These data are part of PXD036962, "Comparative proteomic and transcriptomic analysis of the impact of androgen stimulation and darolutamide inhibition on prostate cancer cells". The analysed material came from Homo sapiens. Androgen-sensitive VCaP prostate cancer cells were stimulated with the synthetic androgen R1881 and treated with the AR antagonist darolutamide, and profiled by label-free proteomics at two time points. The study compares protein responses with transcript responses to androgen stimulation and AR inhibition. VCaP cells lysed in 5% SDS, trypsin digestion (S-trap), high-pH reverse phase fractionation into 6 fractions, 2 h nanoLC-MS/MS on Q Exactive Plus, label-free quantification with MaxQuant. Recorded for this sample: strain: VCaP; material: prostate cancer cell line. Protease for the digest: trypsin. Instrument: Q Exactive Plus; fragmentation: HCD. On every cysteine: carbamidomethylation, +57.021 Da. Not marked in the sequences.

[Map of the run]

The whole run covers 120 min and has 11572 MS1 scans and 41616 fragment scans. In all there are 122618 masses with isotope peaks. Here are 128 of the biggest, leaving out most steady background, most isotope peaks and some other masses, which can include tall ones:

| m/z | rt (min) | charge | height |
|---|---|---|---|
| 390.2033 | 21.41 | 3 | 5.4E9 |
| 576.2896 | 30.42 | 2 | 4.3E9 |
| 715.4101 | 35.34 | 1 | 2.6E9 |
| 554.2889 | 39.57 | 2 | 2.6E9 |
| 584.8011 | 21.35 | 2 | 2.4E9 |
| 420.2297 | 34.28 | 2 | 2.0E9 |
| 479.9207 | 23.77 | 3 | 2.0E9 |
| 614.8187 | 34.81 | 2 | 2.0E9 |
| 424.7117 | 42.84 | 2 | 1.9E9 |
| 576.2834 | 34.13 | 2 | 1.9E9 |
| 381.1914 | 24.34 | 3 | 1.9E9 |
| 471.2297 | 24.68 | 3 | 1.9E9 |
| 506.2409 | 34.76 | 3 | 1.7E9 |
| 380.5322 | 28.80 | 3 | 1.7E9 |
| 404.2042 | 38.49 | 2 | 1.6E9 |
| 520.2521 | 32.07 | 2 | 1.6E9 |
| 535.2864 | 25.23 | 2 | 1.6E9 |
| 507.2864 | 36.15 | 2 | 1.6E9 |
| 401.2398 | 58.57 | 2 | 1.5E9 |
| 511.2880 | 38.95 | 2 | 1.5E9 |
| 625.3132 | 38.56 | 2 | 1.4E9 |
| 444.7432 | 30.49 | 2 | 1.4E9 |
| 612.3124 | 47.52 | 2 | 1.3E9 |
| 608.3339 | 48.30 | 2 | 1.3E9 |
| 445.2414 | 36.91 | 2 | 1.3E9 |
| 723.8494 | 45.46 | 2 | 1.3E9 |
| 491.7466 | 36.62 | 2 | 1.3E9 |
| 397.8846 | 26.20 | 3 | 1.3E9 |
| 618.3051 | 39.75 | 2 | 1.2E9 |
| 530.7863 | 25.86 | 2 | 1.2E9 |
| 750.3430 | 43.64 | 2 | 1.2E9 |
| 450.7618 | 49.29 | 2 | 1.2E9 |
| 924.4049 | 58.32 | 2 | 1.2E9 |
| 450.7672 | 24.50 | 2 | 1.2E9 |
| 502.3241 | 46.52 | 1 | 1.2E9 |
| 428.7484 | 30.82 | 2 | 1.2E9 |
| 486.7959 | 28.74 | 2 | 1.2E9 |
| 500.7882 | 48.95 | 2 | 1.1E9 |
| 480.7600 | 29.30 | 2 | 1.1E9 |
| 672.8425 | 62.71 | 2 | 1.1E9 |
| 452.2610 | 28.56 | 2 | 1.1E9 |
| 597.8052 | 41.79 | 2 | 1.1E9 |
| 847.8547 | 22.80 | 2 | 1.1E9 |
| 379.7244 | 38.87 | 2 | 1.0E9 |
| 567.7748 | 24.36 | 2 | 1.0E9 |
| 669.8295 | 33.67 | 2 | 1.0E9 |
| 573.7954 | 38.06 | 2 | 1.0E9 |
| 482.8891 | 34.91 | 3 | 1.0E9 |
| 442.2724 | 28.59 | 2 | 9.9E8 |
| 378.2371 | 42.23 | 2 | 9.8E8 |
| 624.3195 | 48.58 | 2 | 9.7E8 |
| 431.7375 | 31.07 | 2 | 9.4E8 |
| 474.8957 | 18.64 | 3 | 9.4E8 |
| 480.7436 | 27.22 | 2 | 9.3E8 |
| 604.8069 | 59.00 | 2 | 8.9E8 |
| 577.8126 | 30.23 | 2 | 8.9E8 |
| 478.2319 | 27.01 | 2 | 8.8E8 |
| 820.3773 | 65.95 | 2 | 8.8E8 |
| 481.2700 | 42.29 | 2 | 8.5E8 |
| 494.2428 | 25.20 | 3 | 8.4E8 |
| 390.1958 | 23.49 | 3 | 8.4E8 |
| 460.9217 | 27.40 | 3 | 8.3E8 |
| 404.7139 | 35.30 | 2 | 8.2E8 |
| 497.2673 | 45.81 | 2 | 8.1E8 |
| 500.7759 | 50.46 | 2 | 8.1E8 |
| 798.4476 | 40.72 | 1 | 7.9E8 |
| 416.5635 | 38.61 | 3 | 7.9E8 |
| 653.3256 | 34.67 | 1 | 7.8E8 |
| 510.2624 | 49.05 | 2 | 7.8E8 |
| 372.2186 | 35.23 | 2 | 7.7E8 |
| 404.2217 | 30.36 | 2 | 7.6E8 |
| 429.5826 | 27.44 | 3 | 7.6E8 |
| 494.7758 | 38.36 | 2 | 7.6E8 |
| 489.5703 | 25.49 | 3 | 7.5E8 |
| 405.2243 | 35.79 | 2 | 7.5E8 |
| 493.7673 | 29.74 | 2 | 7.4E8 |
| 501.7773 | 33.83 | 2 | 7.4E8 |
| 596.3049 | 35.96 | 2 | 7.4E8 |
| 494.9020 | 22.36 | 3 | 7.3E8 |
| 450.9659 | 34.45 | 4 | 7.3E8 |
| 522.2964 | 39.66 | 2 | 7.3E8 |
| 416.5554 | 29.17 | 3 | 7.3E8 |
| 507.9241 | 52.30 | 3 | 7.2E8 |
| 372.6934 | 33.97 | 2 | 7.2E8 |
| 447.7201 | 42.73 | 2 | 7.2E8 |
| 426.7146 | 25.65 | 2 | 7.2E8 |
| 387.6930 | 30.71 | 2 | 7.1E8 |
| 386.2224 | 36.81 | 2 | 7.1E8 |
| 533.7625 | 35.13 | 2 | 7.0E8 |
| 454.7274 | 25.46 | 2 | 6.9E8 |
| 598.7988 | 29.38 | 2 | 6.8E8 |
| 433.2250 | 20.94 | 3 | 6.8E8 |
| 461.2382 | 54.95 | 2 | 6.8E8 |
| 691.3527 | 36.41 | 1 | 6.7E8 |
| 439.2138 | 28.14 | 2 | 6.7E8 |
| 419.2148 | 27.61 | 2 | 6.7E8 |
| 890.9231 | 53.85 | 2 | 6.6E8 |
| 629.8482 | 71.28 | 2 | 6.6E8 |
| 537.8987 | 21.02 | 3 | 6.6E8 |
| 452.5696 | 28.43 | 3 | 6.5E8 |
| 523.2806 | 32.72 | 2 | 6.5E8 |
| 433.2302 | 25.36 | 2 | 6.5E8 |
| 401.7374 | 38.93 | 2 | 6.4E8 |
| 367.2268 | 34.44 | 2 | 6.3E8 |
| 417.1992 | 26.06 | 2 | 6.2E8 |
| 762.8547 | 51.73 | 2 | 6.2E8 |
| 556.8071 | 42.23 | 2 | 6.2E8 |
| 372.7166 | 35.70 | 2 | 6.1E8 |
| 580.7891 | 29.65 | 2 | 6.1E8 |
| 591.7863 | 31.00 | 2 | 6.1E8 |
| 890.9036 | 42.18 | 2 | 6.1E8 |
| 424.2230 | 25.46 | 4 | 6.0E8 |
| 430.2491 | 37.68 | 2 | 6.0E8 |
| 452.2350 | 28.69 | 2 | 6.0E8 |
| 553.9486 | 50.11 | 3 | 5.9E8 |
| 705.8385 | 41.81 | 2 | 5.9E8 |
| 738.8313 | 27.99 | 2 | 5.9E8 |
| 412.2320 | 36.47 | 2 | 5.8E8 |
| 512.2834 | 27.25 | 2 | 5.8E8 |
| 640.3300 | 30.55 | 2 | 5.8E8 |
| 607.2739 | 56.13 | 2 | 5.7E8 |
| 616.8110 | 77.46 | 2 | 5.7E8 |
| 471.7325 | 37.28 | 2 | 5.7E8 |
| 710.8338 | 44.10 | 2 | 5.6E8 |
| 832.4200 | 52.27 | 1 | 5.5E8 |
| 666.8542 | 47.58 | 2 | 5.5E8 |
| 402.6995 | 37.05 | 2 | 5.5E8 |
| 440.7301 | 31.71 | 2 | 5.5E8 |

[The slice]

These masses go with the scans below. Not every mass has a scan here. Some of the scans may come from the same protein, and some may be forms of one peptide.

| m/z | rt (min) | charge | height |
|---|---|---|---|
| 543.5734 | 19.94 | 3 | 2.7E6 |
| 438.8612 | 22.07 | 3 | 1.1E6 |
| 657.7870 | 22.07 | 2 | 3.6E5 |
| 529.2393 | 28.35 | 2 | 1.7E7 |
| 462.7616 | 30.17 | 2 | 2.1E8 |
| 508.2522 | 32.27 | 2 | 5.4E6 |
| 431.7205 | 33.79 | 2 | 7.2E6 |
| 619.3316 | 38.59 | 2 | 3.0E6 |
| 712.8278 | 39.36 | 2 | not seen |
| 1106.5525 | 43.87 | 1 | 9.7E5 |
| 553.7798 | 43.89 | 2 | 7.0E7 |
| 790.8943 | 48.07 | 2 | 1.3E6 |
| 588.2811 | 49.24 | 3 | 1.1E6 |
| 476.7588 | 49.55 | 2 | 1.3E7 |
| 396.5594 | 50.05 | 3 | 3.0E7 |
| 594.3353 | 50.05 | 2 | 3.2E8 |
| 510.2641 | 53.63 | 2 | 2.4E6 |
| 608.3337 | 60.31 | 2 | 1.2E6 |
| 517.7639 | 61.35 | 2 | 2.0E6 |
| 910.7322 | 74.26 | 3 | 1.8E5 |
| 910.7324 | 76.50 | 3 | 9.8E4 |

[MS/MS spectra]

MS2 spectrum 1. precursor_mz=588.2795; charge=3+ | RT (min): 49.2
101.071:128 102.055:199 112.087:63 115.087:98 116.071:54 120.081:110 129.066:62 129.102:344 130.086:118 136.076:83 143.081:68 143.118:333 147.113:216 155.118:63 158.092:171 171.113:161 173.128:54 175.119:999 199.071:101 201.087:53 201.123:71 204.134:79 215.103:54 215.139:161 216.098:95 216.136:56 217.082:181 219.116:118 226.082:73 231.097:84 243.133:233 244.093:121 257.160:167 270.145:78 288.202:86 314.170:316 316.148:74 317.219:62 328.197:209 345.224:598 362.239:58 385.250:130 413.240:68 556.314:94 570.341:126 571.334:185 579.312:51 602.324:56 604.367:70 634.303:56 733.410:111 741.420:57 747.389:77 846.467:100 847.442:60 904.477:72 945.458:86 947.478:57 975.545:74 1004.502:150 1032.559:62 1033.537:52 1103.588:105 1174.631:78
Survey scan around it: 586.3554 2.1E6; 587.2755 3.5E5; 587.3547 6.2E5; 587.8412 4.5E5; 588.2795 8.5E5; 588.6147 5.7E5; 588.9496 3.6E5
Possible peptides: {"NEGCQAGAELEELSKK": "very likely, 90%"}
Labelled peaks:
101.071,immonium Q
102.055,immonium E
129.102,y1-18
130.086,y1-17
147.113,y1
216.098,a2
226.082,b2-18
244.093,b2
362.239,y3
579.312,y11-17^2+
604.367,y5
733.410,y6
975.545,y8
1103.588,y10
1174.631,y11

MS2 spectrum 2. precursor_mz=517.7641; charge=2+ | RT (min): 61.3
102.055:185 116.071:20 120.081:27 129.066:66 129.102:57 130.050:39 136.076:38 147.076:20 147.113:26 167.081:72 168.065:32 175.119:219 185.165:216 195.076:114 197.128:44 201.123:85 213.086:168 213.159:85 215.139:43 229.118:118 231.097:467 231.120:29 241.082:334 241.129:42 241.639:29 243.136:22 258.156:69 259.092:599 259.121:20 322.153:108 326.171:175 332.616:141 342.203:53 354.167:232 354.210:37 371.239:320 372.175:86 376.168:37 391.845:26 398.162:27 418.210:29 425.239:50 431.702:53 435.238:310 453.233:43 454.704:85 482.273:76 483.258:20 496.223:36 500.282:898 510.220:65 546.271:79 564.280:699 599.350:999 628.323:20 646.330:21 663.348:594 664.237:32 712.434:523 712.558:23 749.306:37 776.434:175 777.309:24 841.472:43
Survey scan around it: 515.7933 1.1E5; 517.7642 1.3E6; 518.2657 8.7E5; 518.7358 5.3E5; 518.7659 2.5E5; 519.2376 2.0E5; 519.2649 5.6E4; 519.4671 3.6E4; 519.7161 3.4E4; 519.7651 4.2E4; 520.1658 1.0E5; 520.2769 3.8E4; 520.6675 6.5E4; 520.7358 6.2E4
Possible peptides: {"EEIVELM[Oxidation]R": "near certain, 99%"}
Labelled peaks:
102.055,a1
175.119,y1
185.165,int IV-28
201.123,int VE-28
213.159,int IV
215.139,int EI-28
229.118,int VE
231.097,a2
241.082,b2-18
243.136,int EI
258.156,y2-64
259.092,b2
322.153,y2
342.203,int EIV
354.167,b3-18
371.239,y3-64
372.175,b3
418.210,y3-17
435.238,y3
500.282,y4-64
546.271,y4-18
564.280,y4
599.350,y5-64
663.348,y5
712.434,y6-64
776.434,y6
841.472,y7-64

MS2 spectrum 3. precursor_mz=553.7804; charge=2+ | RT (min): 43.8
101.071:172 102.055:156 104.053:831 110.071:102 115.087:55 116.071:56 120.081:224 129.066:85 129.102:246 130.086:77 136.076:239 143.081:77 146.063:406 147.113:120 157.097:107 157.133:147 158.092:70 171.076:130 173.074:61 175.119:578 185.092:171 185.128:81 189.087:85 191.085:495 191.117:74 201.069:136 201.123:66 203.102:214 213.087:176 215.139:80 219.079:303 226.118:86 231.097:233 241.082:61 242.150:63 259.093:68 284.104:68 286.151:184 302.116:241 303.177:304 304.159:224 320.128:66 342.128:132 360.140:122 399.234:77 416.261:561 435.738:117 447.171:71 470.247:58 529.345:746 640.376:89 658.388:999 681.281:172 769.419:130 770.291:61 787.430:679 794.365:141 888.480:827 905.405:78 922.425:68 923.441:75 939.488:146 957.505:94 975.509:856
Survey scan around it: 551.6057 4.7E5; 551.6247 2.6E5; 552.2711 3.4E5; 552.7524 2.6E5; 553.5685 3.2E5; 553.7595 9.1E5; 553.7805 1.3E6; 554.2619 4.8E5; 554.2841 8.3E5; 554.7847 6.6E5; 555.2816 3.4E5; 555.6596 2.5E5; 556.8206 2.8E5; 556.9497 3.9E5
Possible peptides: {"MSTEEIIQR": "near certain, 99%"}
Labelled peaks:
101.071,immonium Q
102.055,immonium E
104.053,immonium M
158.092,y1-17
171.076,int ST-18
175.119,y1
189.087,int ST
191.085,a2
201.069,b2-18
203.102,int TE-28
213.087,int TE-18
219.079,b2
231.097,int TE
241.082,int EE-18
242.150,int IQ
259.093,int EE
286.151,y2-17
302.116,b3-18
303.177,y2
320.128,b3
342.128,int TEE-18
360.140,int TEE
399.234,y3-17
416.261,y3
435.738,y7-18^2+
447.171,int STEE
529.345,y4
640.376,y5-18
658.388,y5
769.419,y6-18
787.430,y6
888.480,y7
957.505,y8-18
975.509,y8

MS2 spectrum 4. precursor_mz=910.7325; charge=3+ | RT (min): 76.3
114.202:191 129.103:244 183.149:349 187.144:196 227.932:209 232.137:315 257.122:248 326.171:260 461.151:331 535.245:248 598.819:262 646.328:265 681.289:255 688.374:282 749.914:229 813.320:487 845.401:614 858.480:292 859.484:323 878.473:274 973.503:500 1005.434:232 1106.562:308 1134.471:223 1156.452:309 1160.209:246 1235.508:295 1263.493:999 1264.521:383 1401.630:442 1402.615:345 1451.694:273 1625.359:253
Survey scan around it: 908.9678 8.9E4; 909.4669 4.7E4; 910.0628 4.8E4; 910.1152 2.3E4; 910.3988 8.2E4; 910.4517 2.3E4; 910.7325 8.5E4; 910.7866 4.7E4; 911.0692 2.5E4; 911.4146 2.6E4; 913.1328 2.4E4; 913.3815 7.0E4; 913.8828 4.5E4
Possible peptides: {"RGTSLMEDDEEPIVEDVMM[Oxidation]SSEGR at M+2": "toss-up, 55%", "RGTSLMEDDEEPIVEDVM[Oxidation]MSSEGR at M+2": "long shot, 35%"}
The site of the modification is ambiguous.
Labelled peaks (best match):
232.137,y2
535.245,y5
646.328,b6
813.320,y7
1005.434,b9
1134.471,b10
1156.452,y10
1235.508,a11
1263.493,b11

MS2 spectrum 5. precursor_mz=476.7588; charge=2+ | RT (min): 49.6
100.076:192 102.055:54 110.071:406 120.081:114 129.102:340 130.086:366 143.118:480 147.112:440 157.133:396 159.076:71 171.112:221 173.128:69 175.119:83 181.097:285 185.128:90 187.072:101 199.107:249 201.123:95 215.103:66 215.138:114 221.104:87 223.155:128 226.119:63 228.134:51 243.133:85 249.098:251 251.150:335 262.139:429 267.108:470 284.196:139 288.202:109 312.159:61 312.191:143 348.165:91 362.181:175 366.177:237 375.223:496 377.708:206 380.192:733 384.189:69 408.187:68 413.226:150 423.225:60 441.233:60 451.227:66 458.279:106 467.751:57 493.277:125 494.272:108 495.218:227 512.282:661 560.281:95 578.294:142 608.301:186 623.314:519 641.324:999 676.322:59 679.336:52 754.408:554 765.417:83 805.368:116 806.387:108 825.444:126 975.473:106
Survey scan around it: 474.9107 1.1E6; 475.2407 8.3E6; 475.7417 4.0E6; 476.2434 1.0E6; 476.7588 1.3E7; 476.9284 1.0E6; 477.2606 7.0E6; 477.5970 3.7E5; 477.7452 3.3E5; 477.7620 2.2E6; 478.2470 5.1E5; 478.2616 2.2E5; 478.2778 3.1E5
Possible peptides: {"[Formyl]-VAIEHLDK": "very likely, 90%"}
Labelled peaks:
100.076,a1
102.055,immonium E
110.071,immonium H
129.102,y1-18
130.086,y1-17
147.112,y1
157.133,int AI-28
171.112,a2
181.097,b2-18
185.128,int AI
199.107,b2
215.138,int IE-28
223.155,int HL-28
243.133,int IE
249.098,int EH-18
251.150,int HL
262.139,y2
267.108,int EH
284.196,a3
312.159,y5-18^2+
312.191,b3
362.181,int IEH-18
366.177,int HLD
375.223,y3
377.708,y6^2+
380.192,int IEH
413.226,y7^2+
423.225,b4-18
441.233,b4
451.227,int AIEH
467.751,prec-18^2+
493.277,int IEHL
494.272,y4-18
495.218,int EHLD
512.282,y4
560.281,b5-18
578.294,b5
623.314,y5-18
641.324,y5
754.408,y6
825.444,y7

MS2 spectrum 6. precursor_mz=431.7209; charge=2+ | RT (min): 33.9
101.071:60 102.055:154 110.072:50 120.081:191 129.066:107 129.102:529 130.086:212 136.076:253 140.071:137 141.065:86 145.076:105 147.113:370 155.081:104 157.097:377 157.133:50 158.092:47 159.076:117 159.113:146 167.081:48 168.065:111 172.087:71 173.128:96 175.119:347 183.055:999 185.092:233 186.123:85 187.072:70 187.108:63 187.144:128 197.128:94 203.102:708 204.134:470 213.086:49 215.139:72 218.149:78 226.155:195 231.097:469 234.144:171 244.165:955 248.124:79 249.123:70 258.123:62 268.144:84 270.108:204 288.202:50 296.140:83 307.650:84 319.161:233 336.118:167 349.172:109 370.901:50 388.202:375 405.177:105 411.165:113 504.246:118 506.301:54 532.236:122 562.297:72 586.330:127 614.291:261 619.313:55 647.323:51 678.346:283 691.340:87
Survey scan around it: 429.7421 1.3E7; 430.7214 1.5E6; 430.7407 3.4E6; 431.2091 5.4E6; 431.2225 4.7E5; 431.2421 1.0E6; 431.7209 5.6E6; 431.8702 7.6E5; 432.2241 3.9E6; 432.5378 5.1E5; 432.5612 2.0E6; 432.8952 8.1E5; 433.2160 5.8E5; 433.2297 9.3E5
Possible peptides: {"SPGDYVPK": "near certain, 99%"}
Labelled peaks:
129.102,y1-18
130.086,y1-17
136.076,immonium Y
147.113,y1
157.097,a2
167.081,b2-18
185.092,b2
226.155,y2-18
244.165,y2
270.108,int PGD
336.118,int GDY
388.202,y7^2+
506.301,y4
532.236,int PGDYV
678.346,y6

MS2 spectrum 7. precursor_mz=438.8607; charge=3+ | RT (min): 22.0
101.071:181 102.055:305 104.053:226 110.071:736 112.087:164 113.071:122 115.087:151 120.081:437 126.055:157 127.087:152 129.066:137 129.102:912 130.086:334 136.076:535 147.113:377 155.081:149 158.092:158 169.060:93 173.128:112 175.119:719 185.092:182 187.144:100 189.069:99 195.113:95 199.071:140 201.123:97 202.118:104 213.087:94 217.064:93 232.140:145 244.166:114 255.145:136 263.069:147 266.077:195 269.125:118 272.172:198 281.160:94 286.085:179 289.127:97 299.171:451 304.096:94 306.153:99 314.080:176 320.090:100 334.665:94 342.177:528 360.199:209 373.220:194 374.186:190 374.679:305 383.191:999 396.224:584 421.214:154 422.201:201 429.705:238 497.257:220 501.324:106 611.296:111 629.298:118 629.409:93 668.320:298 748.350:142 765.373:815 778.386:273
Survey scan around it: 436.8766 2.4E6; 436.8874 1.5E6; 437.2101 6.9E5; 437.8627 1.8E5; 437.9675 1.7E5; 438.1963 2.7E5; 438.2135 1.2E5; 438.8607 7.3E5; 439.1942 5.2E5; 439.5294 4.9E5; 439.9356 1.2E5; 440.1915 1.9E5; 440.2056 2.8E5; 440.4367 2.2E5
Possible peptides: {"M[Oxidation]DGMVPGNHQGR": "very likely, 90%", "MDGM[Oxidation]VPGNHQGR": "long shot, 5%"}
The site of the modification is ambiguous.
Labelled peaks (best match):
101.071,immonium Q
104.053,immonium M
110.071,immonium H
112.087,immonium R-17
158.092,y1-17
175.119,y1
199.071,b2-64
232.140,y2
263.069,b2
269.125,int PGN
304.096,int DGM
306.153,y5^2+
320.090,b3
334.665,y6^2+
360.199,y3
374.679,y7-17^2+
383.191,y7^2+
497.257,y4
611.296,y5
668.320,y6
748.350,y7-17
765.373,y7

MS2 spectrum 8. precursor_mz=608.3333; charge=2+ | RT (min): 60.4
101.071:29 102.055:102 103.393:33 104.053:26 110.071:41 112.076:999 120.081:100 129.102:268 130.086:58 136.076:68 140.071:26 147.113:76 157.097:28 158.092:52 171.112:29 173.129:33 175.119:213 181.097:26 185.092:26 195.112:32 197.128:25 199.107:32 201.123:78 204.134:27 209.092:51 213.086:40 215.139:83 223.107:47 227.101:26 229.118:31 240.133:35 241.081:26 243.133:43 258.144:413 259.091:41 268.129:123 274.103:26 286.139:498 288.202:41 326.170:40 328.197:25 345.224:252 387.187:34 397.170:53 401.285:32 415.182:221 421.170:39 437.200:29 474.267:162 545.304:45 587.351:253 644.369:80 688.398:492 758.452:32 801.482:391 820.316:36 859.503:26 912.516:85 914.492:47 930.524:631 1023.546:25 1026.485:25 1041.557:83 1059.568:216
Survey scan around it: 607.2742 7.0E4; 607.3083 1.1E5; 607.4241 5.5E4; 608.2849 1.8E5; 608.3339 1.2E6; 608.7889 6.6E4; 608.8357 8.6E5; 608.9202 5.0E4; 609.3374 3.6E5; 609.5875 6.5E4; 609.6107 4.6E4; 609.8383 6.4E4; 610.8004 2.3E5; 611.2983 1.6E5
Possible peptides: {"[Formyl]-KEELTLEGIR": "likely, 80%", "K[Formyl]EELTLEGIR": "long shot, 10%"}
The site of the modification is ambiguous.
Labelled peaks (best match):
102.055,immonium E
129.102,a1
157.097,b1
158.092,y1-17
171.112,int GI
175.119,y1
197.128,int LT-18
215.139,int LT
241.081,int EE-18
243.133,int EL
258.144,a2
259.091,int EE
268.129,b2-18
286.139,b2
288.202,y2
328.197,y3-17
345.224,y3
387.187,a3
397.170,b3-18
415.182,b3
474.267,y4
587.351,y5
688.398,y6
801.482,y7
912.516,y8-18
930.524,y8
1059.568,y9

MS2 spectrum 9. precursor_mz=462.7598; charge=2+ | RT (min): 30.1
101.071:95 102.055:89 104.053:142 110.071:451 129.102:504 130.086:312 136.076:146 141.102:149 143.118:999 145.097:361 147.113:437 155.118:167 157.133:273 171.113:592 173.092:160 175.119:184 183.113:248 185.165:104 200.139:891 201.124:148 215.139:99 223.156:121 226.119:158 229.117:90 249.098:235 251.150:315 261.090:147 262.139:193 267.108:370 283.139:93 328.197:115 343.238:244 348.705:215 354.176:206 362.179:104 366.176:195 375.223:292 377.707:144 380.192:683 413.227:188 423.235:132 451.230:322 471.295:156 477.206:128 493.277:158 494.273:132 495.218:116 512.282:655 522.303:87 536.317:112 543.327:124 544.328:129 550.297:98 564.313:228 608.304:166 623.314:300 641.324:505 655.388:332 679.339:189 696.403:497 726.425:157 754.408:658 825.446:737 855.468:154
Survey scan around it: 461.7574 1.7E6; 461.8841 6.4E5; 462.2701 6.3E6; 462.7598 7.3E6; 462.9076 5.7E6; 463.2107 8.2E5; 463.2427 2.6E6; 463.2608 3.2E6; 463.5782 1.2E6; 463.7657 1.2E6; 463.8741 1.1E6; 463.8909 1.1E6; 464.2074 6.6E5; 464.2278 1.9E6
Against scan 5, this peptide measures about 28.00 Da lighter. Shared peaks include that scan's y2, y3, y4, y5, y6, y6^2+, y7 and y7^2+. Shifted by that mass: scan 5's b2 to 171.113, b5 to 550.297.
Possible peptides: {"VAIEHLDK": "near certain, 99%"}
Labelled peaks:
102.055,immonium E
110.071,immonium H
129.102,y1-18
130.086,y1-17
143.118,a2
147.113,y1
171.113,b2
262.139,y2
362.179,int IEH-18
366.176,int HLD
375.223,y3
377.707,y6^2+
380.192,int IEH
413.227,y7^2+
451.230,int AIEH
493.277,int IEHL
494.273,y4-18
495.218,int EHLD
512.282,y4
522.303,a5
550.297,b5
623.314,y5-18
641.324,y5
754.408,y6
825.446,y7

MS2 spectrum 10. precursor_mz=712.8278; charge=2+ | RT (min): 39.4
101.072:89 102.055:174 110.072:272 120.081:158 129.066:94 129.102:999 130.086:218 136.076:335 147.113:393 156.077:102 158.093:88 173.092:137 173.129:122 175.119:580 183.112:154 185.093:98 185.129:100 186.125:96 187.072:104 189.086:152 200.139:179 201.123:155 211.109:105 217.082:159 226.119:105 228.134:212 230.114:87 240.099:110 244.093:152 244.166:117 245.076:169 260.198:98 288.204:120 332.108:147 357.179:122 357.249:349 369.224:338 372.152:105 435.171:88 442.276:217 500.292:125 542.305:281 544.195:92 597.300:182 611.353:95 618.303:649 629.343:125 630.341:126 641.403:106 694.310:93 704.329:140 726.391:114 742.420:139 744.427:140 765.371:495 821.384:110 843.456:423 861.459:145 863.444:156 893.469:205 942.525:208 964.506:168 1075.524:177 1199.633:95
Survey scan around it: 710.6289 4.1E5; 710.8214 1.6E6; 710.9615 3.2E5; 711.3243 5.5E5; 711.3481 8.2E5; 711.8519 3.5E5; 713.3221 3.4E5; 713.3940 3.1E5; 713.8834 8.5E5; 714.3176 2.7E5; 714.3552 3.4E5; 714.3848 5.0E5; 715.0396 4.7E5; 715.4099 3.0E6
Possible peptides: {"SEDEAKFPTMNR": "near certain, 99%"}
Labelled peaks:
102.055,immonium E
120.081,immonium F
158.093,y1-17
175.119,y1
189.086,a2
217.082,b2
332.108,b3
618.303,y5
765.371,y6
893.469,y7
964.506,y8

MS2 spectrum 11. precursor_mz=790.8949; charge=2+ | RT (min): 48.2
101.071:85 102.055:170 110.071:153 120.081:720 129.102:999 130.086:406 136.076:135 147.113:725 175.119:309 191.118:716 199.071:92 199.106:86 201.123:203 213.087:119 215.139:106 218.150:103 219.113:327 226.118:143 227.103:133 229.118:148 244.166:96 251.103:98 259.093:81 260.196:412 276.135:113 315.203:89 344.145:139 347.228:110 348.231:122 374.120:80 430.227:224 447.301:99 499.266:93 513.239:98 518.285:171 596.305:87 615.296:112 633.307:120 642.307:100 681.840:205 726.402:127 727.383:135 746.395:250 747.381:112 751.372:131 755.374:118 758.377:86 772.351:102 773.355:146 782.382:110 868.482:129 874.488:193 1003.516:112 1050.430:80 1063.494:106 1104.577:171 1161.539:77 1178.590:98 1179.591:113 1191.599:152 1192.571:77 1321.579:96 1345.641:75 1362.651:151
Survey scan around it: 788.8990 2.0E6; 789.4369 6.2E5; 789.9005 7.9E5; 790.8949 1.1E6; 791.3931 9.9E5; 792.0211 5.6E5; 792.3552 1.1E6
Possible peptides: {"AFGNSTEKLDEELK": "near certain, 99%"}
Labelled peaks:
102.055,immonium E
120.081,immonium F
129.102,y1-18
130.086,y1-17
147.113,y1
191.118,a2
201.123,int LD-28
219.113,b2
229.118,int LD
259.093,int EE
260.196,y2
276.135,b3
374.120,int DEE
518.285,y4
596.305,y10^2+
615.296,y5-18
633.307,y5
681.840,y12^2+
746.395,y6
755.374,y13^2+
782.382,prec-17^2+
874.488,y7
1003.516,y8
1063.494,b10
1104.577,y9
1191.599,y10
1321.579,b12
1345.641,y12-17
1362.651,y12

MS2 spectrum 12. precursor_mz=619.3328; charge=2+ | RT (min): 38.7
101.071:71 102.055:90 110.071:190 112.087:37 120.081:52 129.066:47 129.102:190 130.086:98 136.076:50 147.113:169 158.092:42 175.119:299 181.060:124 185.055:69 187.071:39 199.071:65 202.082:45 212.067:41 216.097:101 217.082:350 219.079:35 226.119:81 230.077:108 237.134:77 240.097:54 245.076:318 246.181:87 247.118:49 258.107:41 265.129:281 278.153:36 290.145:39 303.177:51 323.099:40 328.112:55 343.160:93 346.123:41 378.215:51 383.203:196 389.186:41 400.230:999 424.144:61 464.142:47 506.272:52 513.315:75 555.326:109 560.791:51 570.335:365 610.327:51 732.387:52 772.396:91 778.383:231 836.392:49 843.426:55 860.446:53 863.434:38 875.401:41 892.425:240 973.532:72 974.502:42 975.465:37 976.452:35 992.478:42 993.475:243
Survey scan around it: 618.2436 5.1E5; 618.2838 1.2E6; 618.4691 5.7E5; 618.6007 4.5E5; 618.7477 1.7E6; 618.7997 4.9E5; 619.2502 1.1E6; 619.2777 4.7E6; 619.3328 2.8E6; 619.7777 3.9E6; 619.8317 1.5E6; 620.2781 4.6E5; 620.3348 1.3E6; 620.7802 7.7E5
Possible peptides: {"[Formyl]-VHLQTQQEVK": "very likely, 85%"}
Labelled peaks:
101.071,immonium Q
102.055,immonium E
110.071,immonium H
129.102,y1-18
130.086,y1-17
147.113,y1
237.134,a2
246.181,y2
247.118,b2-18
265.129,b2
378.215,b3
506.272,b4
610.327,prec-18^2+
732.387,y6
843.426,y7-17
860.446,y7
863.434,b7
973.532,y8
992.478,b8

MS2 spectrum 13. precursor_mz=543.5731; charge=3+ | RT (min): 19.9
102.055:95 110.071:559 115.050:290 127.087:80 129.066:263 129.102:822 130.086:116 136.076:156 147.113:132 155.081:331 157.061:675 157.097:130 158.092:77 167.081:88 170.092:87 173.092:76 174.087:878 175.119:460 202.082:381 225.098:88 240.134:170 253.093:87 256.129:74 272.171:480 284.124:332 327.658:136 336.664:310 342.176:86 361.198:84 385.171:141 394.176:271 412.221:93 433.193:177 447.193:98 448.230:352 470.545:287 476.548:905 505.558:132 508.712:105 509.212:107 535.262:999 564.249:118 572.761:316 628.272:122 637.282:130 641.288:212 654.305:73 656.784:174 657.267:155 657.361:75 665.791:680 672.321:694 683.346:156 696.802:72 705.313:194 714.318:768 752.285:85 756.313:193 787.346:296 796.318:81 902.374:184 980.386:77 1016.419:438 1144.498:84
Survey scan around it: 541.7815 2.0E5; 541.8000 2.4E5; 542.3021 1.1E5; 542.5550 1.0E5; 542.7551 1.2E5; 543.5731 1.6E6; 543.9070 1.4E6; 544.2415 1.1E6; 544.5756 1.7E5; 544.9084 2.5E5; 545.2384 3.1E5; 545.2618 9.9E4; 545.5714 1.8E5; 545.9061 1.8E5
Possible peptides: {"NSPGEKNDDHSSWR": "near certain, 99%"}
Labelled peaks:
102.055,immonium E
110.071,immonium H
127.087,int PG-28
155.081,int PG
158.092,y1-17
174.087,a2
175.119,y1
202.082,b2
225.098,int HS
253.093,int DH
284.124,int PGE
327.658,y5-18^2+
336.664,y5^2+
361.198,y2
385.171,y6-18^2+
394.176,y6^2+
412.221,int PGEK
448.230,y3
476.548,y12^3+
505.558,y13^3+
508.712,y8^2+
509.212,y8^2+ iso1
535.262,y4
564.249,y9-17^2+
572.761,y9^2+
628.272,y10-18^2+
637.282,y10^2+
641.288,int PGEKND
654.305,y5-18
656.784,y11-18^2+
665.791,y11^2+
672.321,y5
705.313,y12-18^2+
714.318,y12^2+
787.346,y6
902.374,y7
1016.419,y8

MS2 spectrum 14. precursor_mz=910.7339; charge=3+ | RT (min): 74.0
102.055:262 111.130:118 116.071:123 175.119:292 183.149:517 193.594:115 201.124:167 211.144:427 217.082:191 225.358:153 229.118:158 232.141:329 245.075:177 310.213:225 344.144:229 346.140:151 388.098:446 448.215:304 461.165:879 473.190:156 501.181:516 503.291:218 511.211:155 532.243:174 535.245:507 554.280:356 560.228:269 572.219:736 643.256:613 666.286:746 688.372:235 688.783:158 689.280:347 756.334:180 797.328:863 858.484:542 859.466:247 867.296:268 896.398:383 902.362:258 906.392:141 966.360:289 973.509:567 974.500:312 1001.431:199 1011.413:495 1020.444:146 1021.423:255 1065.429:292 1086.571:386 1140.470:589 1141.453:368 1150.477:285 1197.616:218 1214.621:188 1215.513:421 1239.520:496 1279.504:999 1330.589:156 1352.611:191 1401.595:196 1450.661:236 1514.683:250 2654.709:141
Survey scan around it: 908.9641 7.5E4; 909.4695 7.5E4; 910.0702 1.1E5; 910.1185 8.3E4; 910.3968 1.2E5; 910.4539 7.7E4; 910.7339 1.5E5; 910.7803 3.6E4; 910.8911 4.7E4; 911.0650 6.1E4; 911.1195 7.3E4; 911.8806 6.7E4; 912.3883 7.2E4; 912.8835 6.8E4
Possible peptides: {"RGTSLM[Oxidation]EDDEEPIVEDVMMSSEGR at M+2": "near certain, 99%"}
Labelled peaks:
102.055,immonium E
175.119,y1
232.141,y2
310.213,int PIV
344.144,int VED
346.140,int DVM
448.215,y4
511.211,b9^2+
535.245,y5
554.280,int PIVED
666.286,y6
688.783,b12^2+
689.280,b12^2+ iso1
797.328,y7
896.398,y8
906.392,b8
1011.413,y9
1021.423,b9
1140.470,y10
1150.477,b10
1215.513,b11-64
1239.520,y11
1279.504,b11
1352.611,y12

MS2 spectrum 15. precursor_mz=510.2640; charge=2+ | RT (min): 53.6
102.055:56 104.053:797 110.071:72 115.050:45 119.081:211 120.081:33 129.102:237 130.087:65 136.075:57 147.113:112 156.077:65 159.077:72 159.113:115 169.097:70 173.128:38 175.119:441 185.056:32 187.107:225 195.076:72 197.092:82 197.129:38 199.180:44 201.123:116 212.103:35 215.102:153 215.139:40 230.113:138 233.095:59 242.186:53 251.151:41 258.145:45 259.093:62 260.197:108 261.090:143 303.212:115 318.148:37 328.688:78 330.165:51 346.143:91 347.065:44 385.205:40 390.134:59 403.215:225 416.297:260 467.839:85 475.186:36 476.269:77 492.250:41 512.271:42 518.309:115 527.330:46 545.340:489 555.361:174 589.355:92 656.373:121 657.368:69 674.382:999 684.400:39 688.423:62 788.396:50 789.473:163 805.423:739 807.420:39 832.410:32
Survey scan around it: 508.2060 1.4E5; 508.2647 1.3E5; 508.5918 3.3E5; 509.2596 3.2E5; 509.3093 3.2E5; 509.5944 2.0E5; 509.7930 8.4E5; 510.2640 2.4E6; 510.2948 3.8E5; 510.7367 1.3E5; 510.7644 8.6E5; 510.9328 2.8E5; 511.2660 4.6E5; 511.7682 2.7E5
Possible peptides: {"[Formyl]-SVMEELKR": "very likely, 85%"}
Labelled peaks:
102.055,immonium E
104.053,immonium M
175.119,y1
187.107,a2
197.092,b2-18
215.102,b2
233.095,int ME-28
242.186,int LK
259.093,int EE
261.090,int ME
303.212,y2
318.148,a3
328.688,y5-18^2+
346.143,b3
390.134,int MEE
403.215,y6^2+
416.297,y3
475.186,b4
527.330,y4-18
545.340,y4
656.373,y5-18
674.382,y5
788.396,y6-17
805.423,y6

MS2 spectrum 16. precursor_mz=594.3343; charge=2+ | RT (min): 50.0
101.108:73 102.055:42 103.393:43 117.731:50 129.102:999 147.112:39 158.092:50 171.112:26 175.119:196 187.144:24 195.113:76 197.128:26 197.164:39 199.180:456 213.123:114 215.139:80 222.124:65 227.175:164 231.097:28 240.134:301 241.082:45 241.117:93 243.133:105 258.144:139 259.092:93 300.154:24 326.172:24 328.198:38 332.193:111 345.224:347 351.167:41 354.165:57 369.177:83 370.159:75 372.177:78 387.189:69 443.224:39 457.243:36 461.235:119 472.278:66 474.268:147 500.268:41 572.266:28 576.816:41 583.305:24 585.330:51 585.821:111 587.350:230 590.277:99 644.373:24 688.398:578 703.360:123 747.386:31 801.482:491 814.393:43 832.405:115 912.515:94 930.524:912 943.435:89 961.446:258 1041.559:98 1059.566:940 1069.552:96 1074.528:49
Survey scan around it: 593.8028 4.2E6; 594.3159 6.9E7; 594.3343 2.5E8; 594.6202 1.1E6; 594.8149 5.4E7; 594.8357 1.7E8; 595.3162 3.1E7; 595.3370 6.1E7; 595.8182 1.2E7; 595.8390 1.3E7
Possible peptides: {"KEELTLEGIR": "near certain, 99%"}
Labelled peaks:
101.108,a1
102.055,immonium E
158.092,y1-17
171.112,int GI
175.119,y1
187.144,int LT-28
197.128,int LT-18
215.139,int LT
231.097,int EE-28
240.134,b2-18
241.082,int EE-18
241.117,b2-17
243.133,int EL
258.144,b2
259.092,int EE
300.154,int LEG
328.198,y3-17
345.224,y3
354.165,int EEL-18
369.177,b3-18
370.159,b3-17
372.177,int EEL
387.189,b3
457.243,y4-17
472.278,a4
474.268,y4
500.268,b4
583.305,b5-18
585.330,prec-18^2+
585.821,prec-17^2+
587.350,y5
688.398,y6
801.482,y7
912.515,y8-18
930.524,y8
1041.559,y9-18
1059.566,y9

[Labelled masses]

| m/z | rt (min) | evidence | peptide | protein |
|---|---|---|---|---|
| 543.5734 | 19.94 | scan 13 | NSPGEKNDDHSSWR | EXD2 |
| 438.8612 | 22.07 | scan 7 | M[Oxidation]DGMVPGNHQGR (site uncertain) | EXD2 |
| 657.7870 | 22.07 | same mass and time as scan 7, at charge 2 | M[Oxidation]DGMVPGNHQGR (site uncertain) | EXD2 |
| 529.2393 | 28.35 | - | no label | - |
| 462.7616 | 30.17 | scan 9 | VAIEHLDK | CCT5 |
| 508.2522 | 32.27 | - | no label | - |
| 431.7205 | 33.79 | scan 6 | SPGDYVPK | PRXL2B |
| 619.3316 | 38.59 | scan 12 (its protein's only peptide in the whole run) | [Formyl]-VHLQTQQEVK | SLC25A10 (rests on one peptide) |
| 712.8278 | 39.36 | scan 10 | SEDEAKFPTMNR | PRKCD |
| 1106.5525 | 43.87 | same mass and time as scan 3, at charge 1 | MSTEEIIQR | PSMC3 |
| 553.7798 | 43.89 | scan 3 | MSTEEIIQR | PSMC3 |
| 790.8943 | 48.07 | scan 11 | AFGNSTEKLDEELK | USP16 |
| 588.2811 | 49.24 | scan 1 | NEGCQAGAELEELSKK | GZF1 |
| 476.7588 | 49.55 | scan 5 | [Formyl]-VAIEHLDK | CCT5 |
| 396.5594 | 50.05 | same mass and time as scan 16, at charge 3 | KEELTLEGIR | EIF4A1 |
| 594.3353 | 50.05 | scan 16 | KEELTLEGIR | EIF4A1 |
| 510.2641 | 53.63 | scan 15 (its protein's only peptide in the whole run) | [Formyl]-SVMEELKR | MAGOHB (or a close relative) (rests on one peptide) |
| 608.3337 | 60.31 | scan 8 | [Formyl]-KEELTLEGIR (site uncertain) | EIF4A1 |
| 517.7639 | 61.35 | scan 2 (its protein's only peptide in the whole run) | EEIVELM[Oxidation]R | CASP3 (rests on one peptide) |
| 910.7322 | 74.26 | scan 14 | RGTSLM[Oxidation]EDDEEPIVEDVMMSSEGR at M+2 | STAG2 |
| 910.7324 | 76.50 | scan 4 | RGTSLMEDDEEPIVEDVMM[Oxidation]SSEGR at M+2 (site uncertain) | STAG2 |

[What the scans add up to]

- Scans 7 and 13: 2 peptides of Exonuclease 3'-5' domain-containing protein 2 (EXD2, Q9NVH0). These scans cover residues 265-278 and 322-333 of its 621 residues.